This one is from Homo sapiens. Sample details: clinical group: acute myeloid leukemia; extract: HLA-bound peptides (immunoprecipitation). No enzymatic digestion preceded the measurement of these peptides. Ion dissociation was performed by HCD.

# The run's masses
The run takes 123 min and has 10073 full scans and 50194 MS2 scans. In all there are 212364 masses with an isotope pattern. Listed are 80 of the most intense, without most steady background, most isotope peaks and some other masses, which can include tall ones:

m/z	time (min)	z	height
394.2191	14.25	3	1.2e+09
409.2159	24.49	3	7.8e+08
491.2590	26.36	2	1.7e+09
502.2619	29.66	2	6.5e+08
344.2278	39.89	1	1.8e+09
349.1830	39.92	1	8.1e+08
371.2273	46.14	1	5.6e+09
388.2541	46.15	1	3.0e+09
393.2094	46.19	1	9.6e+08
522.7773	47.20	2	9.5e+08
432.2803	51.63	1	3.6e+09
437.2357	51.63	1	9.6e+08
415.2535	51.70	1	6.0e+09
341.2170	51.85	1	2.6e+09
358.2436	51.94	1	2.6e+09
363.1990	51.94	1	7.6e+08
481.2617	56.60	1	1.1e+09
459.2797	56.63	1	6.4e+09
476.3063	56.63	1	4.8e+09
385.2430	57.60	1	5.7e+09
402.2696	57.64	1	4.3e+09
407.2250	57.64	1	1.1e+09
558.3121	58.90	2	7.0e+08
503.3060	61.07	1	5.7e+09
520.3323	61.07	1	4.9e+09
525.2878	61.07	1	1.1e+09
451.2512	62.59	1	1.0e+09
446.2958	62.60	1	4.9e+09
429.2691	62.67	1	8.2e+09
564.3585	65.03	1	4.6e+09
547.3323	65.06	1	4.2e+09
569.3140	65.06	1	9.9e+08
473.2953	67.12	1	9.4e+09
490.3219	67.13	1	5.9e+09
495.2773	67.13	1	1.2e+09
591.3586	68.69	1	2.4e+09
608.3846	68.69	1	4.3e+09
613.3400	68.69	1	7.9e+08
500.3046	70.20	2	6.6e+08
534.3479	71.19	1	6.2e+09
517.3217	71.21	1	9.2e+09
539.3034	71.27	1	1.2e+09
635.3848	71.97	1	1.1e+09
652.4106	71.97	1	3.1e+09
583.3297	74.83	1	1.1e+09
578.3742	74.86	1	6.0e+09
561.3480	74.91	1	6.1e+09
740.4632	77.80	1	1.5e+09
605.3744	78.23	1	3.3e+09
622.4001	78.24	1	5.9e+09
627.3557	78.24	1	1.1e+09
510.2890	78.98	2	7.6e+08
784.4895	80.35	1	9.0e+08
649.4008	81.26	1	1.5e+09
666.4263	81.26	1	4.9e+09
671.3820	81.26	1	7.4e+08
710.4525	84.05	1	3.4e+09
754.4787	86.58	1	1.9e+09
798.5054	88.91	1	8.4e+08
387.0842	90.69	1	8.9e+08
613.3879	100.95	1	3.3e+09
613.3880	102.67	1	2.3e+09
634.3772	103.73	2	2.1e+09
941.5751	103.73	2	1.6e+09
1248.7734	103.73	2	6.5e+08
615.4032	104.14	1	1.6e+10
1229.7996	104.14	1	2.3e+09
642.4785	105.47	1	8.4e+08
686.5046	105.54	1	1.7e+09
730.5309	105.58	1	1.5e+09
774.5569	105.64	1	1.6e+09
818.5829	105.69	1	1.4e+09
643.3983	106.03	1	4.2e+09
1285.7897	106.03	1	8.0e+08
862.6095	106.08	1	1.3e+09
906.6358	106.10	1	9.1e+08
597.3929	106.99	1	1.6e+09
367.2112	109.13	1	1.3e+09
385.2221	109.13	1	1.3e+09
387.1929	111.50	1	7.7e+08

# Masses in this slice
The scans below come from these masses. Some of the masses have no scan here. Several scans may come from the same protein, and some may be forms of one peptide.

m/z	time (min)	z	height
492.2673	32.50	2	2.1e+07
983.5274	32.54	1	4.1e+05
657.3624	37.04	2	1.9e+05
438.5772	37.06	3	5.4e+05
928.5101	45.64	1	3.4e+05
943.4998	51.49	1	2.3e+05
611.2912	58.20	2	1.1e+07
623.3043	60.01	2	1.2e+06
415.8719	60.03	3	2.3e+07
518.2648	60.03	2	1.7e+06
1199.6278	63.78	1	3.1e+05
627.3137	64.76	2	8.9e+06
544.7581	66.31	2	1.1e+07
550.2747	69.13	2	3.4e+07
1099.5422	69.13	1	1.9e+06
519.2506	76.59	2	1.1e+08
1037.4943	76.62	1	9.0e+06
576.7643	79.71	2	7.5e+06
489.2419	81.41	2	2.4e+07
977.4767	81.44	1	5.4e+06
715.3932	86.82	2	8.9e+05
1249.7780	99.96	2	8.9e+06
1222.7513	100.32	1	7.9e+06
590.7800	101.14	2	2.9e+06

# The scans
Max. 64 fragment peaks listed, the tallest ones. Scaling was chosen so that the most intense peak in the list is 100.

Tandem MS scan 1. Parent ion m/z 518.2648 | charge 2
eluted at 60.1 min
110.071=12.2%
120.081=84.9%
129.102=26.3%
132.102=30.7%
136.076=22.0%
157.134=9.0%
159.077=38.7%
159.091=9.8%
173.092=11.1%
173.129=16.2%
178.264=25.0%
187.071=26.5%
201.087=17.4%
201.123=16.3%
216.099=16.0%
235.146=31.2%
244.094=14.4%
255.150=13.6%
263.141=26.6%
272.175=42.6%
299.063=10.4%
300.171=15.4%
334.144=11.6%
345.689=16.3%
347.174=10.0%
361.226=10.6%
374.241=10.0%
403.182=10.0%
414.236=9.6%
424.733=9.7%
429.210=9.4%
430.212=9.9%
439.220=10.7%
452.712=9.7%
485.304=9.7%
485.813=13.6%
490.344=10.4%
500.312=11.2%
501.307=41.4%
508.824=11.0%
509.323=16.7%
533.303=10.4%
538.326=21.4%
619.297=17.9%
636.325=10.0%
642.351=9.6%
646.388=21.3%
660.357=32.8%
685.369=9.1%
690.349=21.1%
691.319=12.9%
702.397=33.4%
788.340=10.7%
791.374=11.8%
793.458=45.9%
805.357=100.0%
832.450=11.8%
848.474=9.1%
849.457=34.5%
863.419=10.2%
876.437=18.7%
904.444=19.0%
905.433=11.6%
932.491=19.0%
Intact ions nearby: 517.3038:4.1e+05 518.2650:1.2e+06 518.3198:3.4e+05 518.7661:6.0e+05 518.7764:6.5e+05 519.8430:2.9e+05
Annotated peaks:
132.10  y_1
702.40  y_6
849.46  y_7
187.07  b_2
334.14  b_3
691.32  b_6
805.36  b_7
403.18  b_7^2
904.44  b_8
452.71  b_8^2
685.37  y_6-NH3
788.34  b_7-NH3
159.08  a_2
876.44  a_8
120.08  F immonium
Sequence: DAFSRNNVL
Match probability: 98%
Source protein: [F-actin]-monooxygenase MICAL3 (MICAL3, Q7RTP6)

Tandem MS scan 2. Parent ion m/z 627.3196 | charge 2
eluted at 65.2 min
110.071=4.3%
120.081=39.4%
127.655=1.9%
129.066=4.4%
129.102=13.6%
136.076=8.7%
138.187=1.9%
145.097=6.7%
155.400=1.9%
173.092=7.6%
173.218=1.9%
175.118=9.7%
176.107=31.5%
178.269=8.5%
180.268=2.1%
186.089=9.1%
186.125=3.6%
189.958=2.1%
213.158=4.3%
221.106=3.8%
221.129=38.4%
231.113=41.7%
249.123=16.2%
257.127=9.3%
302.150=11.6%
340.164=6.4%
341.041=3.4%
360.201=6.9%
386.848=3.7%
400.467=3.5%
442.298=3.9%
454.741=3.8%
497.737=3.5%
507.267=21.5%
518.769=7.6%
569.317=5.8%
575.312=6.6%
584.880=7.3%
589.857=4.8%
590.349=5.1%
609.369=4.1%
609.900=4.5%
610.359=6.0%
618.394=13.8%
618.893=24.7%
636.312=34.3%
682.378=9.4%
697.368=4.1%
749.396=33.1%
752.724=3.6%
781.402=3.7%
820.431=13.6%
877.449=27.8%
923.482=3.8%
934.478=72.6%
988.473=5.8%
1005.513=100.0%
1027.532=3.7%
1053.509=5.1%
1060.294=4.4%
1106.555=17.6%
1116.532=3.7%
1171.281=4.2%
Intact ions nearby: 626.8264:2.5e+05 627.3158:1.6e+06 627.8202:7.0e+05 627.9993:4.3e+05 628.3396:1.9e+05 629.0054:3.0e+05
Annotated peaks:
175.12  y_1
360.20  y_3
507.27  y_4
636.31  y_5
749.40  y_6
820.43  y_7
877.45  y_8
934.48  y_9
1005.51  y_10
1106.56  y_11
249.12  b_2
988.47  y_10-NH3
231.11  b_2-H2O
302.15  b_3-H2O
221.13  a_2
129.07  internal AG
145.10  internal TA-CO
173.09  internal TA
186.09  internal GQ
257.13  internal AGGA
120.08  F immonium
Sequence: FTAGGAIEFGQR
Match probability: 99%
Source protein: WW domain-binding protein 2 (WBP2, Q969T9)

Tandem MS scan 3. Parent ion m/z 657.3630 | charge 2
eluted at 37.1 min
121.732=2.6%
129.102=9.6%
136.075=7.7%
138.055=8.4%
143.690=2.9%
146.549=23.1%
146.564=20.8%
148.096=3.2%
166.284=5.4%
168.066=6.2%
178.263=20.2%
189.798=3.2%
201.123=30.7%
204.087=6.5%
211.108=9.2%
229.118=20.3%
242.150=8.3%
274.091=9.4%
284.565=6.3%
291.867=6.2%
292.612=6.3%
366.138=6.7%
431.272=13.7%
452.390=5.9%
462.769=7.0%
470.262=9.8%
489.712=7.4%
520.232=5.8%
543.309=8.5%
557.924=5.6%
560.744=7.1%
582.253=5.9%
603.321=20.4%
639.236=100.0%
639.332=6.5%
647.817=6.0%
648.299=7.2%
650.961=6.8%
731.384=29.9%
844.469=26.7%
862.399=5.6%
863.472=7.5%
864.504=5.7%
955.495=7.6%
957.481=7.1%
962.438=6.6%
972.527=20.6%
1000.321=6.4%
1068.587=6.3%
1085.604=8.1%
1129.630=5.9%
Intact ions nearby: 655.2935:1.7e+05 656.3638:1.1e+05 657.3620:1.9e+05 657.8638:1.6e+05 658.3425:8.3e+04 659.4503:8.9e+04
Annotated peaks:
431.27  y_3
603.32  y_5
731.38  y_6
844.47  y_7
972.53  y_8
1085.60  y_9
543.31  y_9^2
229.12  b_2
470.26  b_4
129.10  y_1-H2O
955.50  y_8-NH3
1068.59  y_9-NH3
211.11  b_2-H2O
201.12  a_2
Sequence: EVIQLQGDQRK
Match probability: 99%
Source protein: Eukaryotic translation initiation factor 1 (EIF1, P41567) (or a close relative)

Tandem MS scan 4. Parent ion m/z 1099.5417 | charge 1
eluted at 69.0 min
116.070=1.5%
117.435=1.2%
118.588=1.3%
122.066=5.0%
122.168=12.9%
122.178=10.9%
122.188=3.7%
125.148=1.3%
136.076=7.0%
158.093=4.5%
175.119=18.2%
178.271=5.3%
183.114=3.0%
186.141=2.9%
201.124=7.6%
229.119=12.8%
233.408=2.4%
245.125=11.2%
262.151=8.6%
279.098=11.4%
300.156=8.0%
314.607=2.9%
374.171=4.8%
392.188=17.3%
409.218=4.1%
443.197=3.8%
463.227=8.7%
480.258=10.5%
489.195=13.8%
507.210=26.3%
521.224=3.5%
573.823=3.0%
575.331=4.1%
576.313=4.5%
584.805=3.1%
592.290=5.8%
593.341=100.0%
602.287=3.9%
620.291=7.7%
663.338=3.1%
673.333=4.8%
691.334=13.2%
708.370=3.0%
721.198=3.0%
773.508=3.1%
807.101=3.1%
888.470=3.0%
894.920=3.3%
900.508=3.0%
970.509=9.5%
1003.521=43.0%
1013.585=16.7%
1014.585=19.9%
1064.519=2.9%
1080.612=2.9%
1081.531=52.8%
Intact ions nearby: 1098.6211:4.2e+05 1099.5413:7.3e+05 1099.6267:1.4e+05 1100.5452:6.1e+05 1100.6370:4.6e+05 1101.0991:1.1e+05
Annotated peaks:
175.12  y_1
262.15  y_2
409.22  y_3
480.26  y_4
593.34  y_5
708.37  y_6
970.51  y_8
229.12  b_2
392.19  b_3
507.21  b_4
620.29  b_5
691.33  b_6
463.23  y_4-NH3
575.33  y_5-H2O
576.31  y_5-NH3
489.20  b_4-H2O
602.29  b_5-H2O
201.12  a_2
663.34  a_6
1081.53  prec-H2O
279.10  internal YD
300.16  internal DIA
136.08  Y immonium
Sequence: EVYDIAFSR
Match probability: 99%
Source protein: DDB1- and CUL4-associated factor 7 (DCAF7, P61962)

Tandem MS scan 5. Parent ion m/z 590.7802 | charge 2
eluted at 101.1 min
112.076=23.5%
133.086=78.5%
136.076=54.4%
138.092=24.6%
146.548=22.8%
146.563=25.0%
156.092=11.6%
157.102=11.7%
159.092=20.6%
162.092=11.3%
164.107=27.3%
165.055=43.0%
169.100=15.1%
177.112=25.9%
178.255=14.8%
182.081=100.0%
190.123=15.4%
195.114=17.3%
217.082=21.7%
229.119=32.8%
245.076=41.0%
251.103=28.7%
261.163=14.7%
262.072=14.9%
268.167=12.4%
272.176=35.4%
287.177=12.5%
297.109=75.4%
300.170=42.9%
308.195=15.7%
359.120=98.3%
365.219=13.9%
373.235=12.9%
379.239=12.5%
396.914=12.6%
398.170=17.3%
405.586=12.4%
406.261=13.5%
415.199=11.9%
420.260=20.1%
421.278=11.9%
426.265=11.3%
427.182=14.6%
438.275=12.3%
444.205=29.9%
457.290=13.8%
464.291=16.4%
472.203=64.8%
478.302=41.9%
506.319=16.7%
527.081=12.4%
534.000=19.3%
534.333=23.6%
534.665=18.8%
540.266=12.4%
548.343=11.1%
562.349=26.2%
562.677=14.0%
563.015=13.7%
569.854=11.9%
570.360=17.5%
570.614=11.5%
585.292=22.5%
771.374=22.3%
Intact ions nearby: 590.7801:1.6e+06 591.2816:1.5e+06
Annotated peaks:
182.08  y_1
297.11  y_2
245.08  b_2
359.12  b_3
472.20  b_4
585.29  b_5
771.37  b_6
217.08  a_2
415.20  internal WLD
136.08  Y immonium
159.09  W immonium
Sequence: DENILWLDY
Match probability: 99%
Source protein: Pyruvate kinase PKM (PKM, P14618)

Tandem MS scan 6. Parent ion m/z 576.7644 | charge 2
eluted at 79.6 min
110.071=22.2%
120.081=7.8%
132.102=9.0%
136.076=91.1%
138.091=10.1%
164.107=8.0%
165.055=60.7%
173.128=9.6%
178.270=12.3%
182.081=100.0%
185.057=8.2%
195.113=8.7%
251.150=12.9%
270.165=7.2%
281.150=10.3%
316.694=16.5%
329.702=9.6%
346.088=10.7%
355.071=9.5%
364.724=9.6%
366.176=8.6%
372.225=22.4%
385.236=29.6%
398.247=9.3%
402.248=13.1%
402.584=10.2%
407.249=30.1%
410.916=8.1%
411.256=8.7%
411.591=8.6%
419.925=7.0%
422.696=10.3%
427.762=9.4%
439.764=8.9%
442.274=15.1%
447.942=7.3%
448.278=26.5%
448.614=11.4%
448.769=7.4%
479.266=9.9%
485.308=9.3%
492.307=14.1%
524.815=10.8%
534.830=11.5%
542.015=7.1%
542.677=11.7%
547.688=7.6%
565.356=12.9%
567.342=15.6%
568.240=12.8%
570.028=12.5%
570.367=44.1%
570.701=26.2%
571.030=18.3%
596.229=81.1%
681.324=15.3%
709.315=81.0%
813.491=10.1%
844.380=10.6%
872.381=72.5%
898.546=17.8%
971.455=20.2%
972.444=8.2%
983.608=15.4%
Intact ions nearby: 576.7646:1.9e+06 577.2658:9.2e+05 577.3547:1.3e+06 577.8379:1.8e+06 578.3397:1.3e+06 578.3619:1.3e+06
Annotated peaks:
182.08  y_1
281.15  y_2
346.09  b_3
596.23  b_5
709.32  b_6
872.38  b_7
971.46  b_8
568.24  a_5
681.32  a_6
844.38  a_7
251.15  internal IH
366.18  internal DIH
110.07  H immonium
136.08  Y immonium
Sequence: DDDIHIYVY
Match probability: 99%
Source protein: Spindlin-4 (SPIN4, Q56A73)

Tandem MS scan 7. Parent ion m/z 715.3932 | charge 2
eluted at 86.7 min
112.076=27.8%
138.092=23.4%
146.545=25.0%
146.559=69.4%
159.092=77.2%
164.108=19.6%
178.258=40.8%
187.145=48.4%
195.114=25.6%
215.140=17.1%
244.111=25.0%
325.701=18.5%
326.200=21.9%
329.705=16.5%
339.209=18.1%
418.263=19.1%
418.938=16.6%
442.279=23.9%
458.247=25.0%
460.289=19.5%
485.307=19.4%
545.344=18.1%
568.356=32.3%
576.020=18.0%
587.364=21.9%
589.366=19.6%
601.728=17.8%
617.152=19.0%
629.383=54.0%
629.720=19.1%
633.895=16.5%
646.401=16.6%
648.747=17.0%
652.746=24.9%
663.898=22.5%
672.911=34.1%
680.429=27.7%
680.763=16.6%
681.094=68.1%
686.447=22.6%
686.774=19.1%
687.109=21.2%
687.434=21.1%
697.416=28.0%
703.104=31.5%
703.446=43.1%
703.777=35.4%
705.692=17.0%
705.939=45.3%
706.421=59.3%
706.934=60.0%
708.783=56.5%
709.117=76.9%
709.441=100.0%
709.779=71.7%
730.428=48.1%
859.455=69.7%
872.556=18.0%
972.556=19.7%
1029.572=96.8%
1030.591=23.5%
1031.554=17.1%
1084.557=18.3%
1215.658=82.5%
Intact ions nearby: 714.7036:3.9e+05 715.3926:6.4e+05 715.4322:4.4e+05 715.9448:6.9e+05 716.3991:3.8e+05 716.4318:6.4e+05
Annotated peaks:
629.38  y_6
730.43  y_7
859.46  y_8
972.56  y_9
1029.57  y_10
1215.66  y_11
215.14  b_2
458.25  b_4
187.15  a_2
159.09  W immonium
Sequence: TIWGLETGQVLGR
Match probability: 99%
Source protein: DDB1- and CUL4-associated factor 7 (DCAF7, P61962)

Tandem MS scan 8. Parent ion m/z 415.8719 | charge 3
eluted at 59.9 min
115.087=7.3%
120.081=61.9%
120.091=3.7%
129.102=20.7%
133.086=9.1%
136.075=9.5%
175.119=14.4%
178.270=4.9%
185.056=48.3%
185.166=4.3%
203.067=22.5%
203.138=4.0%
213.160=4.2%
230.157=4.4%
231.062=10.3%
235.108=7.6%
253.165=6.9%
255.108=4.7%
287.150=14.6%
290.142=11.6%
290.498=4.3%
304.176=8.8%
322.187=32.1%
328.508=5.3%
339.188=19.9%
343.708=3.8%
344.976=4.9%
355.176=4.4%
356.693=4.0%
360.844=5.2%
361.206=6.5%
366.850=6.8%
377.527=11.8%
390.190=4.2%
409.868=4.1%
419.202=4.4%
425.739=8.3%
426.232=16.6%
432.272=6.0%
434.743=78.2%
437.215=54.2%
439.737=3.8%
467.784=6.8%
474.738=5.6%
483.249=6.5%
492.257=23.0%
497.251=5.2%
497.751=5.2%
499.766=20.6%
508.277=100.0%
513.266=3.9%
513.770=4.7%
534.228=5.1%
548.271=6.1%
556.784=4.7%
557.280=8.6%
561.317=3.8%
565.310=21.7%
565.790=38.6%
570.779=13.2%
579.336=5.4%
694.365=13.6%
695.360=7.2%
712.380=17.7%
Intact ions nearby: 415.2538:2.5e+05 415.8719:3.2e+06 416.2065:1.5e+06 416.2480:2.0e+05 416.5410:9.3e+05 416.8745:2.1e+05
Annotated peaks:
322.19  y_2
437.22  y_3
565.31  y_4
712.38  y_5
356.69  y_5^2
434.74  y_6^2
508.28  y_7^2
339.19  y_7^3
565.79  y_8^2
377.53  y_8^3
231.06  b_2
534.23  b_4
304.18  y_2-H2O
419.20  y_3-H2O
694.37  y_5-H2O
425.74  y_6-H2O^2
426.23  y_6-NH3^2
499.77  y_7-NH3^2
556.78  y_8-H2O^2
557.28  y_8-NH3^2
203.07  a_2
409.87  prec-H2O^3
432.27  internal RFK
120.08  F immonium
Sequence: DDFRFKDRF
Match probability: 99%
Source protein: Serine/threonine-protein kinase RIO3 (RIOK3, O14730)

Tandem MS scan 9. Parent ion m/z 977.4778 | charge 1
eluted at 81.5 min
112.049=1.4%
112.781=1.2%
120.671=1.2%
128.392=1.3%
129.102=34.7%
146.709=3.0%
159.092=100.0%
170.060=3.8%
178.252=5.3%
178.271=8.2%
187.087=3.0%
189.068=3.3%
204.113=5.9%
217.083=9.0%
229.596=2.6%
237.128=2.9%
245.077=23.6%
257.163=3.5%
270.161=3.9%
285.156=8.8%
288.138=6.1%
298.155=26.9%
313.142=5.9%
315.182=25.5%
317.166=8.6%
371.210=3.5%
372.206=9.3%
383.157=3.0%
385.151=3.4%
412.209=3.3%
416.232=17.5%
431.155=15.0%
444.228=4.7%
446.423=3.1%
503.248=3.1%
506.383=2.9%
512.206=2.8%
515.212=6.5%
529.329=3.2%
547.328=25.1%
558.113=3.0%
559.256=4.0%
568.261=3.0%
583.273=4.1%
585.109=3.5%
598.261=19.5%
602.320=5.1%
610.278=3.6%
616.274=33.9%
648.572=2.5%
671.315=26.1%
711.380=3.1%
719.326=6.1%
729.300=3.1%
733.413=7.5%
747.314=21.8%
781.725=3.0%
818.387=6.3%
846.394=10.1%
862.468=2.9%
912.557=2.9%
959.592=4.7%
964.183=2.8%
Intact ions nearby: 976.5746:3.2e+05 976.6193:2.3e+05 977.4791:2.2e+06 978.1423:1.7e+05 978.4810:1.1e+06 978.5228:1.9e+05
Annotated peaks:
547.33  y_5
733.41  y_6
245.08  b_2
431.16  b_3
559.26  b_4
616.27  b_5
747.31  b_6
846.39  b_7
598.26  b_5-H2O
729.30  b_6-H2O
217.08  a_2
818.39  a_7
189.07  internal GM
288.14  internal GMV
315.18  internal WK
317.17  internal KGM
372.21  internal WKG
416.23  internal KGMV
444.23  internal EWK
503.25  internal WKGM
159.09  W immonium
Sequence: DEWKGMVL
Match probability: 99%
Source protein: Spindlin-4 (SPIN4, Q56A73)

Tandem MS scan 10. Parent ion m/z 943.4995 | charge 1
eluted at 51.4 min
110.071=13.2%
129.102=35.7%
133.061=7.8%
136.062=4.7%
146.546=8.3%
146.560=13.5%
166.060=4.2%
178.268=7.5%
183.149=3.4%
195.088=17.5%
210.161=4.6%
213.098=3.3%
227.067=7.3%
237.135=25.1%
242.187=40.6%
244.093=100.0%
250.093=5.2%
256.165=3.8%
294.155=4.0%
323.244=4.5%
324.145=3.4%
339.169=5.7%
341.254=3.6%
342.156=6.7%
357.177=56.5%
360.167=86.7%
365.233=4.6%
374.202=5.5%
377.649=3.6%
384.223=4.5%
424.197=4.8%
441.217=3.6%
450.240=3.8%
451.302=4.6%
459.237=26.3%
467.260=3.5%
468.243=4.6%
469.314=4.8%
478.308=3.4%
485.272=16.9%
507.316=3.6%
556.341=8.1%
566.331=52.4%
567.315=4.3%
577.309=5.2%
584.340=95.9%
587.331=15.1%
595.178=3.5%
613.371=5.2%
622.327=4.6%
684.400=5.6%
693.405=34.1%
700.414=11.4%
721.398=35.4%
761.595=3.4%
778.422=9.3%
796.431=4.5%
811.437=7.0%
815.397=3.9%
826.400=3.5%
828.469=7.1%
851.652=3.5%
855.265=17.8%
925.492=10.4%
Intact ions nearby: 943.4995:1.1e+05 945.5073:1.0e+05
Annotated peaks:
360.17  y_3
459.24  y_4
587.33  y_5
700.41  y_6
828.47  y_7
244.09  b_2
357.18  b_3
485.27  b_4
584.34  b_5
721.40  b_6
778.42  b_7
342.16  y_3-H2O
467.26  b_4-H2O
468.24  b_4-NH3
566.33  b_5-H2O
567.32  b_5-NH3
693.41  a_6
925.49  prec-H2O
195.09  internal HG
237.14  internal VH
242.19  internal LK
294.16  internal VHG
341.25  internal LKV
469.31  internal QLKV
110.07  H immonium
Sequence: DQLKVHGF
Match probability: 99%
Source protein: Eukaryotic translation initiation factor 1 (EIF1, P41567)

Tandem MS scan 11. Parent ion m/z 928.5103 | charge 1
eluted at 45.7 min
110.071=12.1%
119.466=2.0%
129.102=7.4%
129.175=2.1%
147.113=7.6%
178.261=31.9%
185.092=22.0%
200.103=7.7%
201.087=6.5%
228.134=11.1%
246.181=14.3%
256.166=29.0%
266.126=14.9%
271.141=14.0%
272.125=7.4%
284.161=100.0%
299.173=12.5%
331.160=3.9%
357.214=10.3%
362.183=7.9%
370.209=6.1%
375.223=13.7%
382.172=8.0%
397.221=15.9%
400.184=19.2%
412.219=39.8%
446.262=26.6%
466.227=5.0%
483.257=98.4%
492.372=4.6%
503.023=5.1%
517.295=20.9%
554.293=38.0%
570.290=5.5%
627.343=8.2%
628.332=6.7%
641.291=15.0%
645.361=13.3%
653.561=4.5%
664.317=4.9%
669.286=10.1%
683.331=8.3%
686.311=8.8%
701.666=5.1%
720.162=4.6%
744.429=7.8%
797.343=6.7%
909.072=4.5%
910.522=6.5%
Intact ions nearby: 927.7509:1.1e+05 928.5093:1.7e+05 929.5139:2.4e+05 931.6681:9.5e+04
Annotated peaks:
147.11  y_1
246.18  y_2
375.22  y_3
446.26  y_4
517.30  y_5
645.36  y_6
744.43  y_7
185.09  b_2
284.16  b_3
412.22  b_4
483.26  b_5
554.29  b_6
683.33  b_7
129.10  y_1-H2O
357.21  y_3-H2O
627.34  y_6-H2O
628.33  y_6-NH3
466.23  b_5-NH3
256.17  a_3
200.10  internal QA
201.09  internal AE
228.13  internal VQ
271.14  internal QAA
272.13  internal AAE
299.17  internal AVQ
370.21  internal AVQA
400.18  internal QAAE
Sequence: [Acetyl]-AAVQAAEVK
Match probability: 99%
Source protein: Lysine--tRNA ligase (KARS1, Q15046)

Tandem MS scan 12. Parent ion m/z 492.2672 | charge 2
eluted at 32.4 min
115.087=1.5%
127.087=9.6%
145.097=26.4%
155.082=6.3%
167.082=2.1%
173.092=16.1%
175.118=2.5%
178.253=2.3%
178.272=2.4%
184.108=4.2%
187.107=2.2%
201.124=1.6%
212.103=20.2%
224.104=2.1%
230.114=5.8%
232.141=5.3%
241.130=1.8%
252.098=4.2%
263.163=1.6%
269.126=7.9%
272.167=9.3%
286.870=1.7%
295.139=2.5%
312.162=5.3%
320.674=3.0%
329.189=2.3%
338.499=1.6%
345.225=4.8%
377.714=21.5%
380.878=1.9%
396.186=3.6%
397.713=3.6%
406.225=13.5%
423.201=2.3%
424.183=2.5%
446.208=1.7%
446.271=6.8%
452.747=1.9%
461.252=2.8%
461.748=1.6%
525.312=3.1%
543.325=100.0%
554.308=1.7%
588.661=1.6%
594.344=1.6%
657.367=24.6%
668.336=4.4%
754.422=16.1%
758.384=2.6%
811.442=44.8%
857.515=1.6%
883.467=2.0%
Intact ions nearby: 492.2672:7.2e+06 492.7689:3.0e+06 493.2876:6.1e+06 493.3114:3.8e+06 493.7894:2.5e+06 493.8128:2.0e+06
Annotated peaks:
175.12  y_1
232.14  y_2
345.23  y_3
446.27  y_4
543.33  y_5
272.17  y_5^2
657.37  y_6
329.19  y_6^2
754.42  y_7
377.71  y_7^2
811.44  y_8
406.23  y_8^2
173.09  b_2
230.11  b_3
525.31  y_5-H2O
263.16  y_5-H2O^2
320.67  y_6-NH3^2
397.71  y_8-NH3^2
155.08  b_2-H2O
212.10  b_3-H2O
423.20  b_5-H2O
424.18  b_5-NH3
145.10  a_2
269.13  internal GPN
Sequence: TAGPNPTLGR
Match probability: 99%
Source protein: Homeobox protein TGIF1 (TGIF1, Q15583)

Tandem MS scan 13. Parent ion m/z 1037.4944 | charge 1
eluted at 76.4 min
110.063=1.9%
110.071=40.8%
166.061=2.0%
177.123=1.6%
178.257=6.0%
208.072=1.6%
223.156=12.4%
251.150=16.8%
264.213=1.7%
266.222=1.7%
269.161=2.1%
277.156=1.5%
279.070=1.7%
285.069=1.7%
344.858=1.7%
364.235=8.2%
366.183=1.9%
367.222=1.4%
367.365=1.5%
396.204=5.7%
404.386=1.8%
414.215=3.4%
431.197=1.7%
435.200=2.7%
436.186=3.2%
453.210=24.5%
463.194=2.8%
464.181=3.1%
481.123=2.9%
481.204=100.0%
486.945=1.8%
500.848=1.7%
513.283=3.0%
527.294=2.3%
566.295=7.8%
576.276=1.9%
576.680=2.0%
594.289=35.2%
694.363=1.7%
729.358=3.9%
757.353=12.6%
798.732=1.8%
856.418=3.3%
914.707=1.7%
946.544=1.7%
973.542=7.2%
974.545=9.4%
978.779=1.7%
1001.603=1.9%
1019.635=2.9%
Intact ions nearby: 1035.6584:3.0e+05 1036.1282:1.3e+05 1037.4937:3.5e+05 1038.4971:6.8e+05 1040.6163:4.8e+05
Compared with scan 6, the neutral mass is about 115.03 Da lighter. Moved by the same mass: that scan's b_5 to 481.20 (b_4 here), b_6 to 594.29 (b_5 here), b_7 to 757.35 (b_6 here), b_8 to 856.42 (b_7 here).
Annotated peaks:
694.36  y_5
481.20  b_4
594.29  b_5
757.35  b_6
856.42  b_7
463.19  b_4-H2O
576.28  b_5-H2O
453.21  a_4
566.30  a_5
729.36  a_6
223.16  internal IH-CO
251.15  internal IH
277.16  internal IY
364.24  internal IHI
414.22  internal HIY
513.28  internal HIYV
527.29  internal IHIY
110.07  H immonium
Sequence: DDIHIYVY
Match probability: 98%
Source protein: Spindlin-4 (SPIN4, Q56A73)

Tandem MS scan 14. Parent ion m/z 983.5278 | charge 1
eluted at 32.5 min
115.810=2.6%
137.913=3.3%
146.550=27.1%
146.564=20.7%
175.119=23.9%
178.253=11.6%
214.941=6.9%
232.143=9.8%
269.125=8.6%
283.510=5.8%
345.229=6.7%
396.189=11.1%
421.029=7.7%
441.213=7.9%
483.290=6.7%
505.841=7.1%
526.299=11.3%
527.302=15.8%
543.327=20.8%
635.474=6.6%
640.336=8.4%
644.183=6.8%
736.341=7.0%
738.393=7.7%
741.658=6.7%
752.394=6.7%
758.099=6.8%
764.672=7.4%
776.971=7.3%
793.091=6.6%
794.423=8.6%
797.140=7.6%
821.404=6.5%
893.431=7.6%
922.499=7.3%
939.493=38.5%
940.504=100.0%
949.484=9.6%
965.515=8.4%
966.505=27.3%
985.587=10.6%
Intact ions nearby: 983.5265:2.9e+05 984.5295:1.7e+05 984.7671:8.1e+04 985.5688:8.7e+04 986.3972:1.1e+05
The same neutral mass as scan 12, at another charge and at about the same time. The peaks in common include that scan's y_1, y_2, y_3 and y_5.
Annotated peaks:
175.12  y_1
232.14  y_2
345.23  y_3
543.33  y_5
441.21  b_5
752.39  b_8
526.30  y_5-NH3
640.34  y_6-NH3
794.42  y_8-NH3
965.52  prec-H2O
966.51  prec-NH3
269.13  internal GPN
Sequence: TAGPNPTLGR
Match probability: 90%
Source protein: Homeobox protein TGIF1 (TGIF1, Q15583)

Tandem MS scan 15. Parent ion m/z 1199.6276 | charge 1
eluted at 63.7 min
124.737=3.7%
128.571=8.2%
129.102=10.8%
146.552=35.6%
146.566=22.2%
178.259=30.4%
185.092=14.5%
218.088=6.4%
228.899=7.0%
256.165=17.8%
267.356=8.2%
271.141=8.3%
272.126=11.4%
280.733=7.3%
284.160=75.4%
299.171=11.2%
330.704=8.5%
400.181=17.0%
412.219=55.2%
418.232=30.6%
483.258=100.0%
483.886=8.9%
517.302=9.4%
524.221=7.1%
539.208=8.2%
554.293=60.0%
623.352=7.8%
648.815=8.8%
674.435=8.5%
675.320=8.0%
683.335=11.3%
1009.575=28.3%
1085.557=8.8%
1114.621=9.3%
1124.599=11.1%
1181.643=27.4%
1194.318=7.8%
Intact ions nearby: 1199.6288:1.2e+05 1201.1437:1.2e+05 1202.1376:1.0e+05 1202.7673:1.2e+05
Against scan 11, this peptide measures about 271.12 Da heavier. Shared peaks include scan 11's b_2, b_3, b_4, b_5, b_6 and b_7. Shifted by that mass: scan 11's y_1 to 418.23 (y_4 here), y_2 to 517.30 (y_5 here).
Annotated peaks:
418.23  y_4
517.30  y_5
185.09  b_2
284.16  b_3
412.22  b_4
483.26  b_5
554.29  b_6
683.34  b_7
1009.58  b_10
1124.60  b_11
272.13  y_3-H2O
256.17  a_3
271.14  internal QAA
299.17  internal AVQ
400.18  internal QAAE
Sequence: [Acetyl]-AAVQAAEVKVDG
Match probability: 99%
Source protein: Lysine--tRNA ligase (KARS1, Q15046)

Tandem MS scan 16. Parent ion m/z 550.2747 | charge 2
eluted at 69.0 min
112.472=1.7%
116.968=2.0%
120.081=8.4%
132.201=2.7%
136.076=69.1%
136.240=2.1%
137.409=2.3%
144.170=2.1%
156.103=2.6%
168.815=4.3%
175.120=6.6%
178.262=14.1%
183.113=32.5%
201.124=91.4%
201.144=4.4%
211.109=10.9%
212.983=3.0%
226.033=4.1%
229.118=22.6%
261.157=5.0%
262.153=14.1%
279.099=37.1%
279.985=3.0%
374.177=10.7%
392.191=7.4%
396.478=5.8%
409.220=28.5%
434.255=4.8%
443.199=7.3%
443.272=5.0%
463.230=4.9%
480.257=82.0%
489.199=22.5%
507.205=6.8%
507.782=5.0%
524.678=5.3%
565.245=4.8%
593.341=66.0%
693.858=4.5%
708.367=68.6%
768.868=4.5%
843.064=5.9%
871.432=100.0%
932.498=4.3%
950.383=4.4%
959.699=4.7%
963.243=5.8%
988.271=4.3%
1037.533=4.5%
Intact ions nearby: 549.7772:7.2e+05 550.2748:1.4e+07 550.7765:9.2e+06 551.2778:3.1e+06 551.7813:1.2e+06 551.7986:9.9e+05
Same neutral mass as scan 4, at another charge and at about the same time. Recurring here: scan 4's b_2, b_4, y_1, y_2, y_3, y_4, y_5 and y_6.
Annotated peaks:
175.12  y_1
262.15  y_2
409.22  y_3
480.26  y_4
593.34  y_5
708.37  y_6
871.43  y_7
229.12  b_2
507.21  b_4
392.19  y_3-NH3
463.23  y_4-NH3
211.11  b_2-H2O
489.20  b_4-H2O
201.12  a_2
279.10  internal YD
120.08  F immonium
136.08  Y immonium
Sequence: EVYDIAFSR
Match probability: 99%
Source protein: DDB1- and CUL4-associated factor 7 (DCAF7, P61962)

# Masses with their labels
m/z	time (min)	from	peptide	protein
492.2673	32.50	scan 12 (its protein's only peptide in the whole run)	TAGPNPTLGR	TGIF1 (rests on one peptide)
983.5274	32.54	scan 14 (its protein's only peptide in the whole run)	TAGPNPTLGR	TGIF1 (rests on one peptide)
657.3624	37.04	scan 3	EVIQLQGDQRK	EIF1 (or a close relative)
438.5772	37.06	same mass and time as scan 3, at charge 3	EVIQLQGDQRK	EIF1 (or a close relative)
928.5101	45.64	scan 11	[Acetyl]-AAVQAAEVK	KARS1
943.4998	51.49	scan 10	DQLKVHGF	EIF1
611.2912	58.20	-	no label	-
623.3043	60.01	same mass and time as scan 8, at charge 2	DDFRFKDRF	RIOK3
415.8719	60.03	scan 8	DDFRFKDRF	RIOK3
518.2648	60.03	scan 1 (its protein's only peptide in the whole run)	DAFSRNNVL	MICAL3 (rests on one peptide)
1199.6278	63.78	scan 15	[Acetyl]-AAVQAAEVKVDG	KARS1
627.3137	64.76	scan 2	FTAGGAIEFGQR	WBP2
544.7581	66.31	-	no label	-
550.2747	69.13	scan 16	EVYDIAFSR	DCAF7
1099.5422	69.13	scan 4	EVYDIAFSR	DCAF7
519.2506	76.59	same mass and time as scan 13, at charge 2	DDIHIYVY	SPIN4
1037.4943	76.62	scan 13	DDIHIYVY	SPIN4
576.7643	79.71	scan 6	DDDIHIYVY	SPIN4
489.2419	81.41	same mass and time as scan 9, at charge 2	DEWKGMVL	SPIN4
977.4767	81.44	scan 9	DEWKGMVL	SPIN4
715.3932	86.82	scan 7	TIWGLETGQVLGR	DCAF7
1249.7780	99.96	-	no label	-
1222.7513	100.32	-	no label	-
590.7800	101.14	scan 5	DENILWLDY	PKM

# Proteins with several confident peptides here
- Scans 3 and 10: 2 peptides of Eukaryotic translation initiation factor 1 (EIF1, P41567). These scans cover residues 81-91 and 106-113 of its 113 residues. 1 of the peptides could also come from a close relative.
- Scans 4, 7 and 16: 2 peptides of DDB1- and CUL4-associated factor 7 (DCAF7, P61962). These scans cover residues 146-158 and 176-184 of its 342 residues.
- Scans 6, 9 and 13: 3 peptides of Spindlin-4 (SPIN4, Q56A73). These scans cover residues 135-142 and 235-243 of its 249 residues.
- Scans 11 and 15: 2 peptides of Lysine--tRNA ligase (KARS1, Q15046). These scans cover residues 2-13 of its 597 residues.